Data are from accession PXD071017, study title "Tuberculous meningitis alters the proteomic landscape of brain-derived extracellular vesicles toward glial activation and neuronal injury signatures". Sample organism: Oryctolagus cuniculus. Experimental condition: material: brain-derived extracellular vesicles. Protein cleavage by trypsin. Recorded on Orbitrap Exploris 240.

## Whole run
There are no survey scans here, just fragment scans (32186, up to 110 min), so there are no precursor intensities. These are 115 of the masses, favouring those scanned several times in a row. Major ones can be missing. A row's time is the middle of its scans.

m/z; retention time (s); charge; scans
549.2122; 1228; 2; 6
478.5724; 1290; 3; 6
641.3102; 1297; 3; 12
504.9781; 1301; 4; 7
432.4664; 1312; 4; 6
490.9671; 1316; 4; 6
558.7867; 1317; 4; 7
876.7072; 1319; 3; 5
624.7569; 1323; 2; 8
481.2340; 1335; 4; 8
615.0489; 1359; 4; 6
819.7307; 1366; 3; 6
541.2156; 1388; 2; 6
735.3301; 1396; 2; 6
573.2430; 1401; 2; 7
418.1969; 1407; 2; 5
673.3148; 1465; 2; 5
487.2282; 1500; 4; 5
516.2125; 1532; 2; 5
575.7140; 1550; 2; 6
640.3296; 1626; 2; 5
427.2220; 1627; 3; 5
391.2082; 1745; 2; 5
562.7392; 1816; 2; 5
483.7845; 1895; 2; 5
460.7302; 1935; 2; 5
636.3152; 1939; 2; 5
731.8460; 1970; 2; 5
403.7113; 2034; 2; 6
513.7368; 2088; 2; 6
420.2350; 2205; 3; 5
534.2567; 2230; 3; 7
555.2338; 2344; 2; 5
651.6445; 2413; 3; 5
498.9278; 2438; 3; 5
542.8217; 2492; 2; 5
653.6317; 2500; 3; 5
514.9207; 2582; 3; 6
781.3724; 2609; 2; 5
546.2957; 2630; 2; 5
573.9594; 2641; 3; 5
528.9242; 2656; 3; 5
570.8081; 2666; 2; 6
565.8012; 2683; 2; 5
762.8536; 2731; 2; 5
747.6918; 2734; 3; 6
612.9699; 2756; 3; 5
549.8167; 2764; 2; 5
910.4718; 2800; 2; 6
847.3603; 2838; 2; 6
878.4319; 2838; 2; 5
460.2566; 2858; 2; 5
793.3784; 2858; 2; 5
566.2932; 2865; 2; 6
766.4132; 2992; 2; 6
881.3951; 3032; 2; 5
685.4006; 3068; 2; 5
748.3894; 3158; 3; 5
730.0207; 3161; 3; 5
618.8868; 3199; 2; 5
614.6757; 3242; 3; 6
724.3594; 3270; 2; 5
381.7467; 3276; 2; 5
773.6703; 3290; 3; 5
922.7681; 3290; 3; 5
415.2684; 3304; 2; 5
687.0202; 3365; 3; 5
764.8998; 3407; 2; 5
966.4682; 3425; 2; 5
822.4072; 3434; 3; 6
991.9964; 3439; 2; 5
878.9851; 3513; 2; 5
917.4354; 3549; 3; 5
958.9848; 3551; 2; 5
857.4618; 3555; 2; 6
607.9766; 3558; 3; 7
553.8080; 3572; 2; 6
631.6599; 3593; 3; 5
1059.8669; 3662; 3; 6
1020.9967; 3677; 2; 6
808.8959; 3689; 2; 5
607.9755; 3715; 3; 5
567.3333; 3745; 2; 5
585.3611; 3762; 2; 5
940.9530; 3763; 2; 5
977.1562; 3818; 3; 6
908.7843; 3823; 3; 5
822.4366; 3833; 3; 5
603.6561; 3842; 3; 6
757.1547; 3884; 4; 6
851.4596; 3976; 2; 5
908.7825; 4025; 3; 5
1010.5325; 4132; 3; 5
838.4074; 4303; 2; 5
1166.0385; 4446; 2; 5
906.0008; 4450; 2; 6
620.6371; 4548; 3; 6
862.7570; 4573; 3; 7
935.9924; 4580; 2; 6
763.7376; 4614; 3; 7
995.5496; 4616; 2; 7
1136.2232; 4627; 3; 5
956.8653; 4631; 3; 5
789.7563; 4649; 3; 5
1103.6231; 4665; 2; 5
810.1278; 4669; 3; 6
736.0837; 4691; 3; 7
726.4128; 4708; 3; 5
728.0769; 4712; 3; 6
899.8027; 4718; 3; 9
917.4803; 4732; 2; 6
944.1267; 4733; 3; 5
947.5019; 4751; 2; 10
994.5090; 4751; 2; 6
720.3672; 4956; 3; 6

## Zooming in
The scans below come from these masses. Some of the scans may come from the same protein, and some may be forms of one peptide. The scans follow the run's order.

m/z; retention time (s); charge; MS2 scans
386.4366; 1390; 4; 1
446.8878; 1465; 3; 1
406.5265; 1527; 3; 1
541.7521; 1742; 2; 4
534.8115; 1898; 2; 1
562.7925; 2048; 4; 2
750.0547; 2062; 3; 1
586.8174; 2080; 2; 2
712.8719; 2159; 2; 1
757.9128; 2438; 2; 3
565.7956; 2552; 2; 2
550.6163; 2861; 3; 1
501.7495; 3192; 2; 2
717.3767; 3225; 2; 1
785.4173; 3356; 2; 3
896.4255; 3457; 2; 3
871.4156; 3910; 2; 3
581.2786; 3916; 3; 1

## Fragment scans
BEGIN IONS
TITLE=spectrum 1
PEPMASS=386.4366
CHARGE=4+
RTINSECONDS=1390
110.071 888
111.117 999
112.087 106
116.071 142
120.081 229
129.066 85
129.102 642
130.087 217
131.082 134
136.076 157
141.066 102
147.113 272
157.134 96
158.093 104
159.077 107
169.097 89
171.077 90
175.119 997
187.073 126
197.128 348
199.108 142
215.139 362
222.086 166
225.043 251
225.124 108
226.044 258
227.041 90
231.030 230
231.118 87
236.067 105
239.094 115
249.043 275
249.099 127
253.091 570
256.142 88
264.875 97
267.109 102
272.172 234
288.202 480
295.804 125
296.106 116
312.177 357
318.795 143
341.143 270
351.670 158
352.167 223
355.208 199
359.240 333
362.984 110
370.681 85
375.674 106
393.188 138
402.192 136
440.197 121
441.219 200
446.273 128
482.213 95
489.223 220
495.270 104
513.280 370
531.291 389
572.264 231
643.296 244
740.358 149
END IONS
Likeliest peptide: DHVHVNTPAMEHR (prob. 0.99)
Source protein: Alpha-1-B glycoprotein (A1BG, G1SYM4)
Annotated peaks: y1 175.119, immonium H 110.071, b2 253.091, y2 312.177, y5 643.296, y4 572.264, b3 352.167, b4 489.223, y3 441.219, b6(2+) 351.670, y6 740.358, b7-H2O(2+) 393.188, b7(2+) 402.192, immonium R-NH3 112.087, y1-NH3 158.093, y6(2+) 370.681

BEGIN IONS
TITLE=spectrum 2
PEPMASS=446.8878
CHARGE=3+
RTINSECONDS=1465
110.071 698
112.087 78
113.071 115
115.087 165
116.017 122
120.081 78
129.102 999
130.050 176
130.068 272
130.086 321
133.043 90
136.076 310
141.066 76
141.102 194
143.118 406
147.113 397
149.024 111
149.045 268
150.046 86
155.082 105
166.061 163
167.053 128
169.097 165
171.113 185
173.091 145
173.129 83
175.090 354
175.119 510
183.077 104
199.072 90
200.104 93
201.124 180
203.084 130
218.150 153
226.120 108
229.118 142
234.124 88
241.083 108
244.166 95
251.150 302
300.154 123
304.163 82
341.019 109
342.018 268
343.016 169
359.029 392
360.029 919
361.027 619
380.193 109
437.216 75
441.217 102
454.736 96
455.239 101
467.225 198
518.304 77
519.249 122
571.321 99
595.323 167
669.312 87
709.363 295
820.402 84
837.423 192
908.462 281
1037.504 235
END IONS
Likeliest peptide: MAVEAQNKYER (prob. 0.99)
Source protein: Nucleoprotein TPR (TPR, G1T2Y5)
Annotated peaks: y1 175.119, a2 175.090, immonium Y 136.076, y5 709.363, y7 908.462, y8 1037.504, y3 467.225, y6 837.423, y4 595.323, b2 203.084, internal AVE 300.154, y8(2+) 519.249, prec-NH3(3+) 441.217, y7(2+) 13C 455.239, y7(2+) 454.736, y6-NH3 820.402, y2 304.163, immonium R-NH3 112.087

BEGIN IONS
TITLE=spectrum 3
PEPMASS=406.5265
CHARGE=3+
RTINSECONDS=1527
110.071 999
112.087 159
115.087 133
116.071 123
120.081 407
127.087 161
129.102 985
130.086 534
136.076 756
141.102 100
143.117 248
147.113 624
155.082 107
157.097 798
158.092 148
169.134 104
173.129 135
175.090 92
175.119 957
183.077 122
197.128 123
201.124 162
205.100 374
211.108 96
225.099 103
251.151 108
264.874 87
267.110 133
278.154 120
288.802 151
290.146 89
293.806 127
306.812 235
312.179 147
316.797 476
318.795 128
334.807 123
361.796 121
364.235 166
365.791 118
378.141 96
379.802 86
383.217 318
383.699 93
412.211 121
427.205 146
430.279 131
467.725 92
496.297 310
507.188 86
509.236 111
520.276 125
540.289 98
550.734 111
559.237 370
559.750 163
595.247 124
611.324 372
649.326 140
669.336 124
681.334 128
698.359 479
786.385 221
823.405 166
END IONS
Likeliest peptide: TMAQHEELMK (prob. 0.99)
Source protein: Nucleoprotein TPR (TPR, G1T2Y5)
Annotated peaks: immonium H 110.071, y1-H2O 129.102, y1 147.113, y1-NH3 130.086, a2 205.100, y6 786.385, y5 649.326, y4 520.276, y2 278.154, internal HEEL 509.236

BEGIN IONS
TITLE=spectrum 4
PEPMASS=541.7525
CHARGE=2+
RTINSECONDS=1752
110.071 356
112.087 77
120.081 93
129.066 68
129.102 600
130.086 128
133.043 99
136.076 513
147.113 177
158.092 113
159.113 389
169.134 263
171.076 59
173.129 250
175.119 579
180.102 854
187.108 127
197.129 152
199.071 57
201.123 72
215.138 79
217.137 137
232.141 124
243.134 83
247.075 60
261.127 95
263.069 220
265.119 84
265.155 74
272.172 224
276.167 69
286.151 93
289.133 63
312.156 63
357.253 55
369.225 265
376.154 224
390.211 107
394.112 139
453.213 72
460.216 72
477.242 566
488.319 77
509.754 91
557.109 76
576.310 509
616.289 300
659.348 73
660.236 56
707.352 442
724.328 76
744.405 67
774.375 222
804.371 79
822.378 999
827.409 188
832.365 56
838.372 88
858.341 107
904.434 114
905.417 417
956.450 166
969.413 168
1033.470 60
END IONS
Likeliest peptide: IM(ox)DMVSSQR (prob. 0.90) or IEAYMQDGR (prob. 0.05)
Different peptides fit this precursor.
Annotated peaks for the first candidate: y7 822.378, y1 175.119, y4 477.242, y5 576.310, y6 707.352, y8-CH4SO 905.417, b3 376.154, y8 969.413, b2-CH4SO 197.129, internal M(ox)DM 394.112, y1-NH3 158.092, y3 390.211, b2 261.127, y2-NH3 286.151, prec-CH4SO(2+) 509.754, y7-H2O 804.371, immonium R-NH3 112.087, y4-NH3 460.216, b3-CH4SO 312.156

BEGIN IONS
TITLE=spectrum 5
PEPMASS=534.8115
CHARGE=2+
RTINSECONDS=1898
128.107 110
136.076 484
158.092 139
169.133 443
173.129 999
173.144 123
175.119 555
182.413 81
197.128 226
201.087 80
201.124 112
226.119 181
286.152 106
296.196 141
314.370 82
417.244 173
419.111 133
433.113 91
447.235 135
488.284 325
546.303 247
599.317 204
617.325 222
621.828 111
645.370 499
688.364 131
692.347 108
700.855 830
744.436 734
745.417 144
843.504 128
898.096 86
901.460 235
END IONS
Likeliest peptide: GAPVVVVSQGR (prob. 0.99)
Source protein: Dihydropyrimidinase like 4 (DPYSL4, G1TQI2)
Annotated peaks: y7 744.436, y1 175.119, y6 645.370, y5 546.303, b3 226.119, internal PVV 296.196, y1-NH3 158.092, y4 447.235, y8 843.504

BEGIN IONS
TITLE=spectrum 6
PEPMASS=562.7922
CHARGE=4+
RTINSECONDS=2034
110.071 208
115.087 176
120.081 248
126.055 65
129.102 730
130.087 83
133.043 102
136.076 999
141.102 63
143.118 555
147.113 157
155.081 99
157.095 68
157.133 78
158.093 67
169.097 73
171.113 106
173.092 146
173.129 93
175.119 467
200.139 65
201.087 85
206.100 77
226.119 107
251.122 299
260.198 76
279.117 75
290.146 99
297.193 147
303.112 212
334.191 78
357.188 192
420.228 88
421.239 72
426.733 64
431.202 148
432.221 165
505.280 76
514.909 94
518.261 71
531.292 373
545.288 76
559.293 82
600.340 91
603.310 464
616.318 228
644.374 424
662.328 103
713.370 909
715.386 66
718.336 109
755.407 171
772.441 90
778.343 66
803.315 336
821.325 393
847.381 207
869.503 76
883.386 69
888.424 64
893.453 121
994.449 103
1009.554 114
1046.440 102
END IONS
Likeliest peptide: GLYDGPVHEATVPAKPGGGAQAR (prob. 0.90)
Source protein: Dihydropyrimidinase like 4 (DPYSL4, G1TQI2)
Annotated peaks: immonium Y 136.076, y8 713.370, a2 143.118, y1 175.119, y7 616.318, immonium H 110.071, y8(2+) 357.188, internal PAK 297.193, b19-H2O(2+) 893.453, y11 1009.554, b2 171.113, y6 559.293, y11(2+) 505.280, y9(2+) 421.239, y1-NH3 158.093
Probably mixed in: MFEDPETTR (2+, m/z 563.25): b2 279.117, y5 603.310, y6 718.336, y7 847.381, y8 994.449

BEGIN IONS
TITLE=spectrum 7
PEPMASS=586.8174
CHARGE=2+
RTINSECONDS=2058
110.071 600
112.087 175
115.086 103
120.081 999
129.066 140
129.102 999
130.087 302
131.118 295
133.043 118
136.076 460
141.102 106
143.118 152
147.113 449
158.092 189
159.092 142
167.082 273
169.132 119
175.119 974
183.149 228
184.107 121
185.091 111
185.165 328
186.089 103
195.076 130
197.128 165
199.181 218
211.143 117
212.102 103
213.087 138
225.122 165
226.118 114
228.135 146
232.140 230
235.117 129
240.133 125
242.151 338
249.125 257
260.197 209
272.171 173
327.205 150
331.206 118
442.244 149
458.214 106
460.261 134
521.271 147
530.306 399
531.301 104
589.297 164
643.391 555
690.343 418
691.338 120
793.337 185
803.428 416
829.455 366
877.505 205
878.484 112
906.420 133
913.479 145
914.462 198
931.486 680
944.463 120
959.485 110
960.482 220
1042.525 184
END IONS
Likeliest peptide: IQQLTEEVGR (prob. 0.99)
Source protein: Nucleoprotein TPR (TPR, G1T2Y5)
Annotated peaks: y1 175.119, y8 931.486, y6 690.343, y7 803.428, b2 242.151, y2 232.140, y8-NH3 914.462, y1-NH3 158.092, y9-NH3 1042.525, immonium R-NH3 112.087, b2-NH3 225.122, y5 589.297, y4-H2O 442.244, y9-H2O(2+) 521.271, y8-H2O 913.479, y3 331.206

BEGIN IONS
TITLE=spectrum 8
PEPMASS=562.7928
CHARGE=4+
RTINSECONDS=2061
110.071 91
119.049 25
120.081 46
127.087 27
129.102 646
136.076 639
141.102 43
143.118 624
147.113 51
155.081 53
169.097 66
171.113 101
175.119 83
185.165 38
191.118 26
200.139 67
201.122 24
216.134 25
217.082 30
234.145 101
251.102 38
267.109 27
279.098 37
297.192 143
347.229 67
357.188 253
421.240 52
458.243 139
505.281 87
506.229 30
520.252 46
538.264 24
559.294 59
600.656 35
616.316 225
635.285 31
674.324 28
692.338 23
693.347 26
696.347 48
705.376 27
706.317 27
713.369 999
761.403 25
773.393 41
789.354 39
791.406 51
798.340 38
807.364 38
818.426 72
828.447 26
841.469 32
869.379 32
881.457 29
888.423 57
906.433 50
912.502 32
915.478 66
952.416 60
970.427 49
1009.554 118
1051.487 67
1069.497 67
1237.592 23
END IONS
The same precursor as scan 6 and at about the same time. The peaks in common include that scan's y1, y6, y7, y8, y8(2+), y9(2+), y11 and y11(2+).
Likeliest peptide: GLYDGPVHEATVPAKPGGGAQAR (prob. 0.98)
Source protein: Dihydropyrimidinase like 4 (DPYSL4, G1TQI2)
Annotated peaks: y8 713.369, immonium Y 136.076, a2 143.118, y8(2+) 357.188, y7 616.316, internal PAK 297.192, y11 1009.554, b2 171.113, immonium H 110.071, y11(2+) 505.281, y1 175.119, internal AK 200.139, internal PA 169.097, y6 559.294, internal GP 155.081, y9(2+) 421.240, y8-NH3 696.347, internal PA-CO 141.102, internal YD-CO 251.102, internal YD 279.098, y19(3+) 600.656, y9 841.469, y10 912.502, b5 506.229, internal HE 267.109, y15(2+) 705.376, internal GP-CO 127.087, y21(3+) 693.347, internal TV 201.122

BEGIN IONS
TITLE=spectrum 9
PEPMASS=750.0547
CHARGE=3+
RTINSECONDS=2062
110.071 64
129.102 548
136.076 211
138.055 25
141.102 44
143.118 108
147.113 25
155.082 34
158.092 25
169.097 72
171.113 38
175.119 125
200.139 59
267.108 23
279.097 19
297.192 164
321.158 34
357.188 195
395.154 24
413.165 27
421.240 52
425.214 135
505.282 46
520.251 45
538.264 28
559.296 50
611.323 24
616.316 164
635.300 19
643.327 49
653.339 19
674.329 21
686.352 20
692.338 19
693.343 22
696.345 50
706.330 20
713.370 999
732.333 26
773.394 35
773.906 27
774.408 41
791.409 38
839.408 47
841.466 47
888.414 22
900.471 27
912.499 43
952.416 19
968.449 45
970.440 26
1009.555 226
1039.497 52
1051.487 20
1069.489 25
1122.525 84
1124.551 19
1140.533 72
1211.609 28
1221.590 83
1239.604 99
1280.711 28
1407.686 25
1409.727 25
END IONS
The same neutral mass as scan 8, at another charge and at about the same time. Shared peaks include that scan's y7, y8, y8(2+), y9, y9(2+), y10, y11 and y11(2+).
Likeliest peptide: GLYDGPVHEATVPAKPGGGAQAR (prob. 0.99)
Source protein: Dihydropyrimidinase like 4 (DPYSL4, G1TQI2)
Annotated peaks: y8 713.370, y11 1009.555, immonium Y 136.076, y8(2+) 357.188, y7 616.316, internal PAK 297.192, y1 175.119, a2 143.118, b12 1239.604, b11-H2O 1122.525, b12-H2O 1221.590, internal PA 169.097, b11 1140.533, immonium H 110.071, internal AK 200.139, b10 1039.497, y9(2+) 421.240, y6 559.296, y8-NH3 696.345, y9 841.466, b8 839.408, y11(2+) 505.282, b9 968.449, b10(2+) 520.251, internal PA-CO 141.102, y10 912.499, y16(2+) 13C 774.408, b2 171.113, internal GP 155.082, a12 1211.609, y14 1280.711, y19(2+) 900.471, y16(2+) 773.906, b14 1407.686, y1-NH3 158.092, internal HE 267.108, internal YD 279.097

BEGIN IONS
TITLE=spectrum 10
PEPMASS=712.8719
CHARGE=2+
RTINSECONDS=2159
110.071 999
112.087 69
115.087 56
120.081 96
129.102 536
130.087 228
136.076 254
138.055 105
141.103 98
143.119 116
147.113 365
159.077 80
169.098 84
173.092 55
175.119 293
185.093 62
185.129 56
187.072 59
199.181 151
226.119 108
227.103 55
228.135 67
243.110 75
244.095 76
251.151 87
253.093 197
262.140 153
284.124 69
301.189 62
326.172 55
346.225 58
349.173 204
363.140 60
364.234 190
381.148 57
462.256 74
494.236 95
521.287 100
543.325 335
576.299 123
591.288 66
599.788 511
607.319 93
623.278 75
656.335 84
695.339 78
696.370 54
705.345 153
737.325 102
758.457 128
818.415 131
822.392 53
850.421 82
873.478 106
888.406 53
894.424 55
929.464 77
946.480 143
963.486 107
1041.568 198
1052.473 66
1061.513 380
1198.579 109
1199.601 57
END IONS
Likeliest peptide: LLHDQIENLSDK (prob. 0.99)
Source protein: Nucleoprotein TPR (TPR, G1T2Y5)
Annotated peaks: immonium H 110.071, y1-H2O 129.102, y10(2+) 599.788, y9 1061.513, y1 147.113, y1-NH3 130.087, y3 349.173, internal HD 253.093, b3 364.234, y6 705.345, y2 262.140, a2 199.181, y8 946.480, y5 576.299, y10 1198.579, b8 963.486, internal LHDQ 494.236, b5 607.319, internal LH 251.151, y11(2+) 656.335, y8-NH3 929.464, internal DQ 244.095, y4 462.256, internal NL 228.135, b3-H2O 346.225

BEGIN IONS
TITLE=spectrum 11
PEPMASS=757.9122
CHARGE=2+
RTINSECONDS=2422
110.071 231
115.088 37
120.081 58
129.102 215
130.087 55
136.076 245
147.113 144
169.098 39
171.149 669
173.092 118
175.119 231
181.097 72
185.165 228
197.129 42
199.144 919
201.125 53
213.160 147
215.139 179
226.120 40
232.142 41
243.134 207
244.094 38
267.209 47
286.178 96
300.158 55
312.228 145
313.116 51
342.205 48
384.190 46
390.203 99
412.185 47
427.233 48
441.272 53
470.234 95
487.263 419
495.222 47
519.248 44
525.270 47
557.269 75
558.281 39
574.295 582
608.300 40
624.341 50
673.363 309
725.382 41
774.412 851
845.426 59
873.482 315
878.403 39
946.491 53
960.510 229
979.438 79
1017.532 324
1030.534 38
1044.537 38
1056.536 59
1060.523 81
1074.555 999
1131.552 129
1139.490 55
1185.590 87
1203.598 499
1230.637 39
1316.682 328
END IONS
Likeliest peptide: VVLEGGSVTVSPGTGR (prob. 0.99)
Source protein: Dihydropyrimidinase like 4 (DPYSL4, G1TQI2)
Annotated peaks: y12 1074.555, b2 199.144, y8 774.412, a2 171.149, y6 574.295, y13 1203.598, y5 487.263, y14 1316.682, y11 1017.532, y9 873.482, y7 673.363, y1 175.119, y10 960.510, internal VL-CO 185.165, internal LE 243.134, internal LE-CO 215.139, internal VL 213.160, b3 312.228, y5-NH3 470.234, y13-H2O 1185.590, y6-NH3 557.269, y12-H2O 1056.536, internal LEG 300.158, b4 441.272, internal VT 201.125, b7-H2O 624.341, internal VLE 342.205, y2 232.142, internal EGG 244.094

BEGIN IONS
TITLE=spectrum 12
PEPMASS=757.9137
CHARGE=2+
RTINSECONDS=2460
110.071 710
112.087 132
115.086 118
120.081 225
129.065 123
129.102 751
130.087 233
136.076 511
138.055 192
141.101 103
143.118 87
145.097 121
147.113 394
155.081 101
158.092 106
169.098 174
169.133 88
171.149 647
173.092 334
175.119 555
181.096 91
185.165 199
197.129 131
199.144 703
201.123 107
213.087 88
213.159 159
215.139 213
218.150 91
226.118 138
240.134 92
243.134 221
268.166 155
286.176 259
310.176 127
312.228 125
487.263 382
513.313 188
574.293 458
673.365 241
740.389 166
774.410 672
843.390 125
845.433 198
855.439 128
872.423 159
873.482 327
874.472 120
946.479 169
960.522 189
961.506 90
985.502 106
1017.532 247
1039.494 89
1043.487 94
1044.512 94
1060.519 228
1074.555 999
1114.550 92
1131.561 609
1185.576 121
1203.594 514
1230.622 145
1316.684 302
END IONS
Same precursor as scan 11. Shared peaks include that scan's y6, y7, y8, y9, y11, y12, y13 and y14.
Likeliest peptide: VVLEGGSVTVSPGTGR (prob. 0.99)
Source protein: Dihydropyrimidinase like 4 (DPYSL4, G1TQI2)
Annotated peaks: y12 1074.555, b2 199.144, y8 774.410, a2 171.149, y1 175.119, y13 1203.594, y6 574.293, y5 487.263, y9 873.482, y14 1316.684, y11 1017.532, y7 673.365, internal LE 243.134, internal LE-CO 215.139, internal VL-CO 185.165, internal VL 213.159, immonium R-NH3 112.087, b3 312.228, y13-H2O 1185.576, internal VT 201.123, y1-NH3 158.092, internal PG 155.081

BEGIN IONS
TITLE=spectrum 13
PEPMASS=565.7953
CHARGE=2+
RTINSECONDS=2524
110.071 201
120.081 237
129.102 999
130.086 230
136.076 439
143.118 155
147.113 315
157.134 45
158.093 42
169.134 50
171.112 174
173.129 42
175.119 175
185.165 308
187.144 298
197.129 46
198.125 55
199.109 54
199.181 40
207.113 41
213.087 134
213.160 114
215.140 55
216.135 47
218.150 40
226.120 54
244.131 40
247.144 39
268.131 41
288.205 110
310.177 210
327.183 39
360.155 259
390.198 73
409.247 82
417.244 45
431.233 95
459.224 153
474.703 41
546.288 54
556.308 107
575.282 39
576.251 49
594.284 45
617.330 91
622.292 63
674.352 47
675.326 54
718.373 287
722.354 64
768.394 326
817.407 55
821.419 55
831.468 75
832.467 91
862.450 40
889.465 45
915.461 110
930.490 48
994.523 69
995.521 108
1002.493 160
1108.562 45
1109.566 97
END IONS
Likeliest peptide: KSFPDFVYK (prob. 0.99)
Source protein: Dihydropyrimidinase like 4 (DPYSL4, G1TQI2)
Annotated peaks: y1-H2O 129.102, immonium Y 136.076, y6 768.394, y1 147.113, internal FPD 360.155, immonium F 120.081, y1-NH3 130.086, y2 310.177, y8 1002.493, internal PDFV 459.224, y7 915.461, y4 556.308, y3 409.247, b6 722.354, internal PDFVY 622.292, b7 821.419, b2-H2O 198.125, b2-NH3 199.109, b2 216.135, b5 575.282
Probably mixed in: VLAGDKNYITAEELR (3+, m/z 564.64): y1 175.119, b2 213.160, y2 288.205, y3 417.244, y4 546.288, y5 617.330, y6 718.373, y8 994.523, y9 1108.562

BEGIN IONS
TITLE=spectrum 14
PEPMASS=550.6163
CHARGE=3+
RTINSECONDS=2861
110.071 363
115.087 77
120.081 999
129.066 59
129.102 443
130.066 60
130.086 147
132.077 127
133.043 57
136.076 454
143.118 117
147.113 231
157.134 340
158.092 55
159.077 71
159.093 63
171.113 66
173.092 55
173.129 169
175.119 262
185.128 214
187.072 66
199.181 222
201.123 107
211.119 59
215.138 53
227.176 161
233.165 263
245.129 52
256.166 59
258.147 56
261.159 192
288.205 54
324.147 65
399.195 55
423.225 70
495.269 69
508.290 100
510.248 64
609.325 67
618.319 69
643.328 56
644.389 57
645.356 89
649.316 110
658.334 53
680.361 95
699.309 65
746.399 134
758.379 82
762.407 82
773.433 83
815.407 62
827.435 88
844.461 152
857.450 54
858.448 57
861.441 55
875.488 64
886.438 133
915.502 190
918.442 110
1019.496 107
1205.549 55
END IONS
Likeliest peptide: FLLAGETGDTHGLYR (prob. 0.99)
Source protein: Alpha-1-B glycoprotein (A1BG, G1SYM4)
Annotated peaks: immonium F 120.081, immonium Y 136.076, immonium H 110.071, internal LA-CO 157.134, a2 233.165, y1 175.119, internal LL-CO 199.181, internal LA 185.128, b2 261.159, internal LL 227.176, y6 746.399, b9-H2O 886.438, internal GL-CO 143.118, y8 918.442, y9 1019.496, y4 508.290, y5 645.356, internal TG 159.077, internal GL 171.113, internal GE 187.072, y9(2+) 510.248, internal AG 129.066, y11 1205.549, y1-NH3 158.092
Probably mixed in: NC(cam)FASVFEK (2+, m/z 551.26): y1 147.113, y3 423.225, y5 609.325, y6 680.361, y7 827.435

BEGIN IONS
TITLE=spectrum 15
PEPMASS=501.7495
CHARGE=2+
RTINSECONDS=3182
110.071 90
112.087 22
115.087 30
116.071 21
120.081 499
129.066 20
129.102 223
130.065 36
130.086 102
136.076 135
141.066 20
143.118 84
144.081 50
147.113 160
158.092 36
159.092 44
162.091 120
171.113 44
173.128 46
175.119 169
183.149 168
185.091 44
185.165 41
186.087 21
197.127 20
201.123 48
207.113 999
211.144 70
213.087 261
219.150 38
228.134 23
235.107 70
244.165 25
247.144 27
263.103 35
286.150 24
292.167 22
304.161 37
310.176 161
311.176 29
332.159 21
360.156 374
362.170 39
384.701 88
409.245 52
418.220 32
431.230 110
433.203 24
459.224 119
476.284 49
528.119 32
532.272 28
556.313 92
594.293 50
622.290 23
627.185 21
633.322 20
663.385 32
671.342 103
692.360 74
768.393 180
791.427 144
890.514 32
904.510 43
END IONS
Relative to scan 13, this peptide measures about 128.09 Da lighter. The peaks in common include that scan's y1, y2, y3, y4 and y6.
Likeliest peptide: SFPDFVYK (prob. 0.99)
Source protein: Dihydropyrimidinase like 4 (DPYSL4, G1TQI2)
Annotated peaks: a2 207.113, immonium F 120.081, internal FPD 360.156, internal PD 213.087, y1-H2O 129.102, y6 768.393, y2 310.176, y1 147.113, immonium Y 136.076, internal PDFV 459.224, y5 671.342, y1-NH3 130.086, y4 556.313, y6(2+) 384.701, b2 235.107, y3 409.245, internal PD-CO 185.091, internal DFV 362.170, internal FV-CO 219.150, internal DF 263.103, internal FV 247.144, internal PDFVY 622.290, y2-H2O 292.167, b3 332.159

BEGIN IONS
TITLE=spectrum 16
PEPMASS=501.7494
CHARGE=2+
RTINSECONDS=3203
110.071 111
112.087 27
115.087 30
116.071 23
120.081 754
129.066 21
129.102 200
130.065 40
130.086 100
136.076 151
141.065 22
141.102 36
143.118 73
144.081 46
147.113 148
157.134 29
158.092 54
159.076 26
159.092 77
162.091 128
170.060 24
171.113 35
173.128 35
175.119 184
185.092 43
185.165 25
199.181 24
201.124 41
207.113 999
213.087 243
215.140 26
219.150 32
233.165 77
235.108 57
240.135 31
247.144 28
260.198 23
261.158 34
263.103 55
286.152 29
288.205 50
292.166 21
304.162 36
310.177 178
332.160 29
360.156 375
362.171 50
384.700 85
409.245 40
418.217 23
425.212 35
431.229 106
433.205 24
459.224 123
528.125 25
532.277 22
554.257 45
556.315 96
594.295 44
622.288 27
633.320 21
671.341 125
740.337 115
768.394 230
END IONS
Same precursor as scan 15 and at about the same time. Recurring here: that scan's b3, y1, y2, y3, y4, y5, y6 and y6(2+).
Likeliest peptide: SFPDFVYK (prob. 0.99)
Source protein: Dihydropyrimidinase like 4 (DPYSL4, G1TQI2)
Annotated peaks: a2 207.113, immonium F 120.081, internal FPD 360.156, internal PD 213.087, y6 768.394, y1-H2O 129.102, y2 310.177, immonium Y 136.076, y1 147.113, y5 671.341, internal PDFV 459.224, y1-NH3 130.086, y4 556.315, y6(2+) 384.700, b2 235.108, internal DF 263.103, internal DFV 362.171, internal PD-CO 185.092, y3 409.245, a3 304.162, internal FV-CO 219.150, b3 332.160, internal FV 247.144, internal PDFVY 622.288, y2-H2O 292.166

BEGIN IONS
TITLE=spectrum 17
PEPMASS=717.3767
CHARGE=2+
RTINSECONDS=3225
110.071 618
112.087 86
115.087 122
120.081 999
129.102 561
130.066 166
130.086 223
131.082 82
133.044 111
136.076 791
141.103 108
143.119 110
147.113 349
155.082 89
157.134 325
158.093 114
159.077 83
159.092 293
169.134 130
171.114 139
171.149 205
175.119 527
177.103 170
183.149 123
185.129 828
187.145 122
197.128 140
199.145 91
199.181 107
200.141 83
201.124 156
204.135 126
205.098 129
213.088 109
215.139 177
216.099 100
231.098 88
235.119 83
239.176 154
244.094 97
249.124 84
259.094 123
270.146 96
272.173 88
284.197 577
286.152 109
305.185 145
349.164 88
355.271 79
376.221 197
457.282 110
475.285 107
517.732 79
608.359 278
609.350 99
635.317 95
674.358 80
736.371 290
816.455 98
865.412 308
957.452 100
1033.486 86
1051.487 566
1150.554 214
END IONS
Likeliest peptide: LAVVWETC(cam)VATGK (prob. 0.99)
Source protein: Dihydropyrimidinase like 4 (DPYSL4, G1TQI2)
Annotated peaks: b2 185.129, b3 284.197, y9 1051.487, y1-H2O 129.102, y1 147.113, a2 157.134, y8 865.412, immonium W 159.092, y7 736.371, y1-NH3 130.086, y10 1150.554, y4 376.221, y3 305.185, y2 204.135, immonium C(cam) 133.044, y5-H2O 457.282, y5 475.285, y6 635.317, y9-H2O 1033.486, y9-NH3(2+) 517.732

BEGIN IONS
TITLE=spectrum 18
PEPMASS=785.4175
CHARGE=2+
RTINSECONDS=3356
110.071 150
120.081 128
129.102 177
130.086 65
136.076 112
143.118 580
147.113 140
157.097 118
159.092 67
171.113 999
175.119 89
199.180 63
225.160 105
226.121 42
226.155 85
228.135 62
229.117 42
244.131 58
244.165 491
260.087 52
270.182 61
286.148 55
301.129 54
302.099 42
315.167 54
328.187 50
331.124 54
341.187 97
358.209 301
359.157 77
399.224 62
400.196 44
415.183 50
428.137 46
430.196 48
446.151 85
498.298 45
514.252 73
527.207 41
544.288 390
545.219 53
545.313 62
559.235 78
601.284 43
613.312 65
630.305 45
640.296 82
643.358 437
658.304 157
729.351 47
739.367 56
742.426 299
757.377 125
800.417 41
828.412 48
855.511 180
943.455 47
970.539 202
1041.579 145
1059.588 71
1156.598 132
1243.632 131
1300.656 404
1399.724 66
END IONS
Likeliest peptide: VAVGSDADLVVWNPK (prob. 0.99)
Source protein: Dihydropyrimidinase like 4 (DPYSL4, G1TQI2)
Annotated peaks: b2 171.113, a2 143.118, y2 244.165, y5 643.358, y12 1300.656, y4 544.288, y3 358.209, y6 742.426, y8 970.539, y7 855.511, y1-H2O 129.102, y9 1041.579, y1 147.113, y10 1156.598, y11 1243.632, internal VG 157.097, y3-NH3 341.187, y2-H2O 226.155, internal VGSD 359.157, immonium W 159.092, y13 1399.724, y11-H2O(2+) 613.312, y1-NH3 130.086, internal AVG 228.135, internal ADLV 399.224, b3 270.182, internal VGS 244.131, internal WN 301.129, internal AVGS 315.167, internal GSDA 331.124, internal GSD 260.087, internal DLV 328.187, internal DADL 415.183, b9 828.412, internal VWN 400.196, internal VGS-H2O 226.121, internal DL 229.117, internal DAD 302.099, a9 800.417

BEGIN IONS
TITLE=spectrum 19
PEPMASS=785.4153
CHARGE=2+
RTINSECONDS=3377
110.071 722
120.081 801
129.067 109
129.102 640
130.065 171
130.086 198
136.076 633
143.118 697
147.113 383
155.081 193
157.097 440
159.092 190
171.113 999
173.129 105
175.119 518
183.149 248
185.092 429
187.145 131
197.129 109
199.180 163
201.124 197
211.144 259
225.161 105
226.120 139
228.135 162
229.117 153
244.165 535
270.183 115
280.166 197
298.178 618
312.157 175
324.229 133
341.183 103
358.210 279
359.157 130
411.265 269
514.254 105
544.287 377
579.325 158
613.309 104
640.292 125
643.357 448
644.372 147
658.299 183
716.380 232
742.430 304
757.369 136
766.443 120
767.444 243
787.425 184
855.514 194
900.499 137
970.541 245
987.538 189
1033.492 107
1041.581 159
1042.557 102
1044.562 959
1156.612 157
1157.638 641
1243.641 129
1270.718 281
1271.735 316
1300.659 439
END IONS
The same precursor as scan 18 and at about the same time. Recurring here: scan 18's y5, y6, y7, y8, y9, y10, y11 and y12.
Likeliest peptide: VAVGSDADLVVWNPK (prob. 0.99)
Source protein: Dihydropyrimidinase like 4 (DPYSL4, G1TQI2)
Annotated peaks: b2 171.113, a2 143.118, y1-H2O 129.102, y2 244.165, y5 643.357, y12 1300.659, y1 147.113, y4 544.287, y6 742.430, y3 358.210, y8 970.541, y1-NH3 130.086, y7 855.514, immonium W 159.092, internal AVG 228.135, y9 1041.581, y10 1156.612, internal VGSD 359.157, y11 1243.641, b3 270.183, y11-H2O(2+) 613.309, y3-NH3 341.183

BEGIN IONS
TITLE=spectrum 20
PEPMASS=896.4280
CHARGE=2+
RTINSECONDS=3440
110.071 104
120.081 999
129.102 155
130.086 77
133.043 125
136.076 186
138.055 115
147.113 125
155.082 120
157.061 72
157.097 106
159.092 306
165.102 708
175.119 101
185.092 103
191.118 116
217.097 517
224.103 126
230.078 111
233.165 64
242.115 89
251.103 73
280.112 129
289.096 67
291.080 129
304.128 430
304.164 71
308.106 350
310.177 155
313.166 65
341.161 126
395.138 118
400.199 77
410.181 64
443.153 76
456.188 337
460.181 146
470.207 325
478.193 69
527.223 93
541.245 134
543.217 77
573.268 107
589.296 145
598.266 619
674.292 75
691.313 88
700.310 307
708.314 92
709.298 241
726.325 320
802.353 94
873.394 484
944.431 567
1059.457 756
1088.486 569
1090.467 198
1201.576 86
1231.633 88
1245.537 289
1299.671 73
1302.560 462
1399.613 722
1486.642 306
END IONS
Likeliest peptide: DNFTLIPEGTN(deam)GVEER (prob. 0.75)
Source protein: Dihydropyrimidinase like 4 (DPYSL4, G1TQI2), if the peptide is right
Annotated peaks: immonium F 120.081, y10 1088.486, b4-H2O 460.181, y5 589.296, b2 230.078, b5-H2O 573.268, y1 175.119, y11 1201.576, y2 304.164, b4 478.193

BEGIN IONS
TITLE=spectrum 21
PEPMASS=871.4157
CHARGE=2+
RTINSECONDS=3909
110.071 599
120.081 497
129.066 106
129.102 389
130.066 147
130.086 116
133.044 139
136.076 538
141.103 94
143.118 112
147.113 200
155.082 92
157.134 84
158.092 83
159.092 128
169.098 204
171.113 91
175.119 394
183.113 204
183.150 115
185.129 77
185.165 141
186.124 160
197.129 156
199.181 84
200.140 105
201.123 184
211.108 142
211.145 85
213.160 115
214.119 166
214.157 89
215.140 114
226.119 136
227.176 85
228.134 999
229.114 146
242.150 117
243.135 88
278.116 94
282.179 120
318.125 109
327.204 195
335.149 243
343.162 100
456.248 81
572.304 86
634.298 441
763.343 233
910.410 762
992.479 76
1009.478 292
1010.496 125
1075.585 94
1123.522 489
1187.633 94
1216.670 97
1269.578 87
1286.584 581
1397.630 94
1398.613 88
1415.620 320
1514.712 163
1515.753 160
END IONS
Likeliest peptide: LNVEYNVFEGLEC(cam)R (prob. 0.99)
Source protein: Dihydropyrimidinase like 4 (DPYSL4, G1TQI2)
Annotated peaks: b2 228.134, y7 910.410, y10 1286.584, immonium Y 136.076, immonium F 120.081, y9 1123.522, y5 634.298, y1 175.119, y11 1415.620, y8 1009.478, y2 335.149, y6 763.343, b3 327.204, internal NV 214.119, internal NV-CO 186.124, b2-NH3 211.108, immonium C(cam) 133.044, internal LE-CO 215.140, internal GL-CO 143.118, y2-NH3 318.125, a2 200.140, internal NVE 343.162, internal YN 278.116, internal GL 171.113, internal LE 243.135, y11-NH3 1398.613, y1-NH3 158.092, b4 456.248

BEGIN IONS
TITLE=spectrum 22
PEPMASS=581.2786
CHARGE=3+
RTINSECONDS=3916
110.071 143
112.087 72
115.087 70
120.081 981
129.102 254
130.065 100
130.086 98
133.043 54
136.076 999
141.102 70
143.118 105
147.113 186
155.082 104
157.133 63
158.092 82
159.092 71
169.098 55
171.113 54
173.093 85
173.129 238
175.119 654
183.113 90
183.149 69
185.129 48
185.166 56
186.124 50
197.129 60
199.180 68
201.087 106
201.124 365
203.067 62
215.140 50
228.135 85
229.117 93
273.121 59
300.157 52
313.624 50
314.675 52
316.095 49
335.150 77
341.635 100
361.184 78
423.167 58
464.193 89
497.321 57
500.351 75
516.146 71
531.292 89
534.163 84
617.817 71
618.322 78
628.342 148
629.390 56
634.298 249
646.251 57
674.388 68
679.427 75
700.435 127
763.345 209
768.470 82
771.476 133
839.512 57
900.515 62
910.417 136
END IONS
Same neutral mass as scan 21, at another charge and at about the same time. Recurring here: scan 21's b2, y1, y2, y5, y6 and y7.
Likeliest peptide: LNVEYNVFEGLEC(cam)R (prob. 0.99)
Source protein: Dihydropyrimidinase like 4 (DPYSL4, G1TQI2)
Annotated peaks: immonium Y 136.076, immonium F 120.081, y1 175.119, internal VE-CO 201.124, y5 634.298, y6 763.345, y7 910.417, internal GL-CO 143.118, internal VE 229.117, y3 464.193, b2 228.135, y1-NH3 158.092, y2 335.150, immonium R-NH3 112.087, immonium C(cam) 133.043, internal GL 171.113, internal EGL 300.157

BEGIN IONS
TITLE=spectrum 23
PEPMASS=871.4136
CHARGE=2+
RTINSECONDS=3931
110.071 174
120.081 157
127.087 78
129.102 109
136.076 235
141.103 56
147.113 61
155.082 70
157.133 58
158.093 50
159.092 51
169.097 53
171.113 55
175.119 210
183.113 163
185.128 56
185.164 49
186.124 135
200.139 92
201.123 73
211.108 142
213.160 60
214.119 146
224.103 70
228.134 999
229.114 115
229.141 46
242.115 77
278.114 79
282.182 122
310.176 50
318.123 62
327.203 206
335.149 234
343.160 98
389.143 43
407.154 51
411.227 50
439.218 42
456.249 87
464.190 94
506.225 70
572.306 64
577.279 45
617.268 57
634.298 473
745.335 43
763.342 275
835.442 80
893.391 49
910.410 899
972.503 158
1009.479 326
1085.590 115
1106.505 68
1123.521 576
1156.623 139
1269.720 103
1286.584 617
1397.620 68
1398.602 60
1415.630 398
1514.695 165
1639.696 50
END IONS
The same neutral mass as scan 22, at another charge and at about the same time. Recurring here: scan 22's b2, y1, y2, y3, y5, y6 and y7.
Likeliest peptide: LNVEYNVFEGLEC(cam)R (prob. 0.99)
Source protein: Dihydropyrimidinase like 4 (DPYSL4, G1TQI2)
Annotated peaks: b2 228.134, y7 910.410, y10 1286.584, y9 1123.521, y5 634.298, y11 1415.630, y8 1009.479, y6 763.342, immonium Y 136.076, y2 335.149, y1 175.119, b3 327.203, y12 1514.695, immonium F 120.081, internal NV 214.119, b2-NH3 211.108, internal NV-CO 186.124, internal NVE 343.160, y3 464.190, a2 200.139, b4 456.249, internal YN 278.114, internal NVEY 506.225, y11-H2O 1397.620, y2-NH3 318.123, y11-NH3 1398.602, y5-NH3 617.268, internal GL 171.113, internal EYN 407.154, b3-NH3 310.176, y1-NH3 158.093, y7-NH3 893.391, y4 577.279, y6-H2O 745.335, internal EYN-H2O 389.143, b4-NH3 439.218

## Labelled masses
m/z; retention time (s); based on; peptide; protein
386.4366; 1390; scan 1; DHVHVNTPAMEHR; A1BG
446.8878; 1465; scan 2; MAVEAQNKYER; TPR
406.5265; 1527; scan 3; TMAQHEELMK; TPR
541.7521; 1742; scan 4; IM(ox)DMVSSQR; -
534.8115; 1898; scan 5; GAPVVVVSQGR; DPYSL4
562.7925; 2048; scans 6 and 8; GLYDGPVHEATVPAKPGGGAQAR; DPYSL4
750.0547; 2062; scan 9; GLYDGPVHEATVPAKPGGGAQAR; DPYSL4
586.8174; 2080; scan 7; IQQLTEEVGR; TPR
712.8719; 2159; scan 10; LLHDQIENLSDK; TPR
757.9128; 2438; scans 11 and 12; VVLEGGSVTVSPGTGR; DPYSL4
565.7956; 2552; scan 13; KSFPDFVYK; DPYSL4
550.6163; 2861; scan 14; FLLAGETGDTHGLYR; A1BG
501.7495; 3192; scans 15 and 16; SFPDFVYK; DPYSL4
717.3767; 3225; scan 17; LAVVWETC(cam)VATGK; DPYSL4
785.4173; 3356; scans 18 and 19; VAVGSDADLVVWNPK; DPYSL4
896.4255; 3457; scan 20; DNFTLIPEGTN(deam)GVEER (uncertain); DPYSL4, if the peptide is right
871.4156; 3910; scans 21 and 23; LNVEYNVFEGLEC(cam)R; DPYSL4
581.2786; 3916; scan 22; LNVEYNVFEGLEC(cam)R; DPYSL4

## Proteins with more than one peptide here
- Scans 1 and 14: 2 peptides of Alpha-1-B glycoprotein (A1BG, G1SYM4). These scans cover residues 83-110 of its 518 residues.
- Scans 2, 3, 7 and 10: 4 peptides of Nucleoprotein TPR (TPR, G1T2Y5). These scans cover residues 1074-1084, 1158-1169, 1255-1264 and 1368-1377 of its 2362 residues.
- Scans 5, 6, 8, 9, 11, 12, 13, 15, 16, 17, 18, 19, 21, 22 and 23: 8 peptides of Dihydropyrimidinase like 4 (DPYSL4, G1TQI2). These scans cover residues 348-360, 387-401, 413-453, 458-466 and 483-505 of its 558 residues. Scan 20 may belong here too.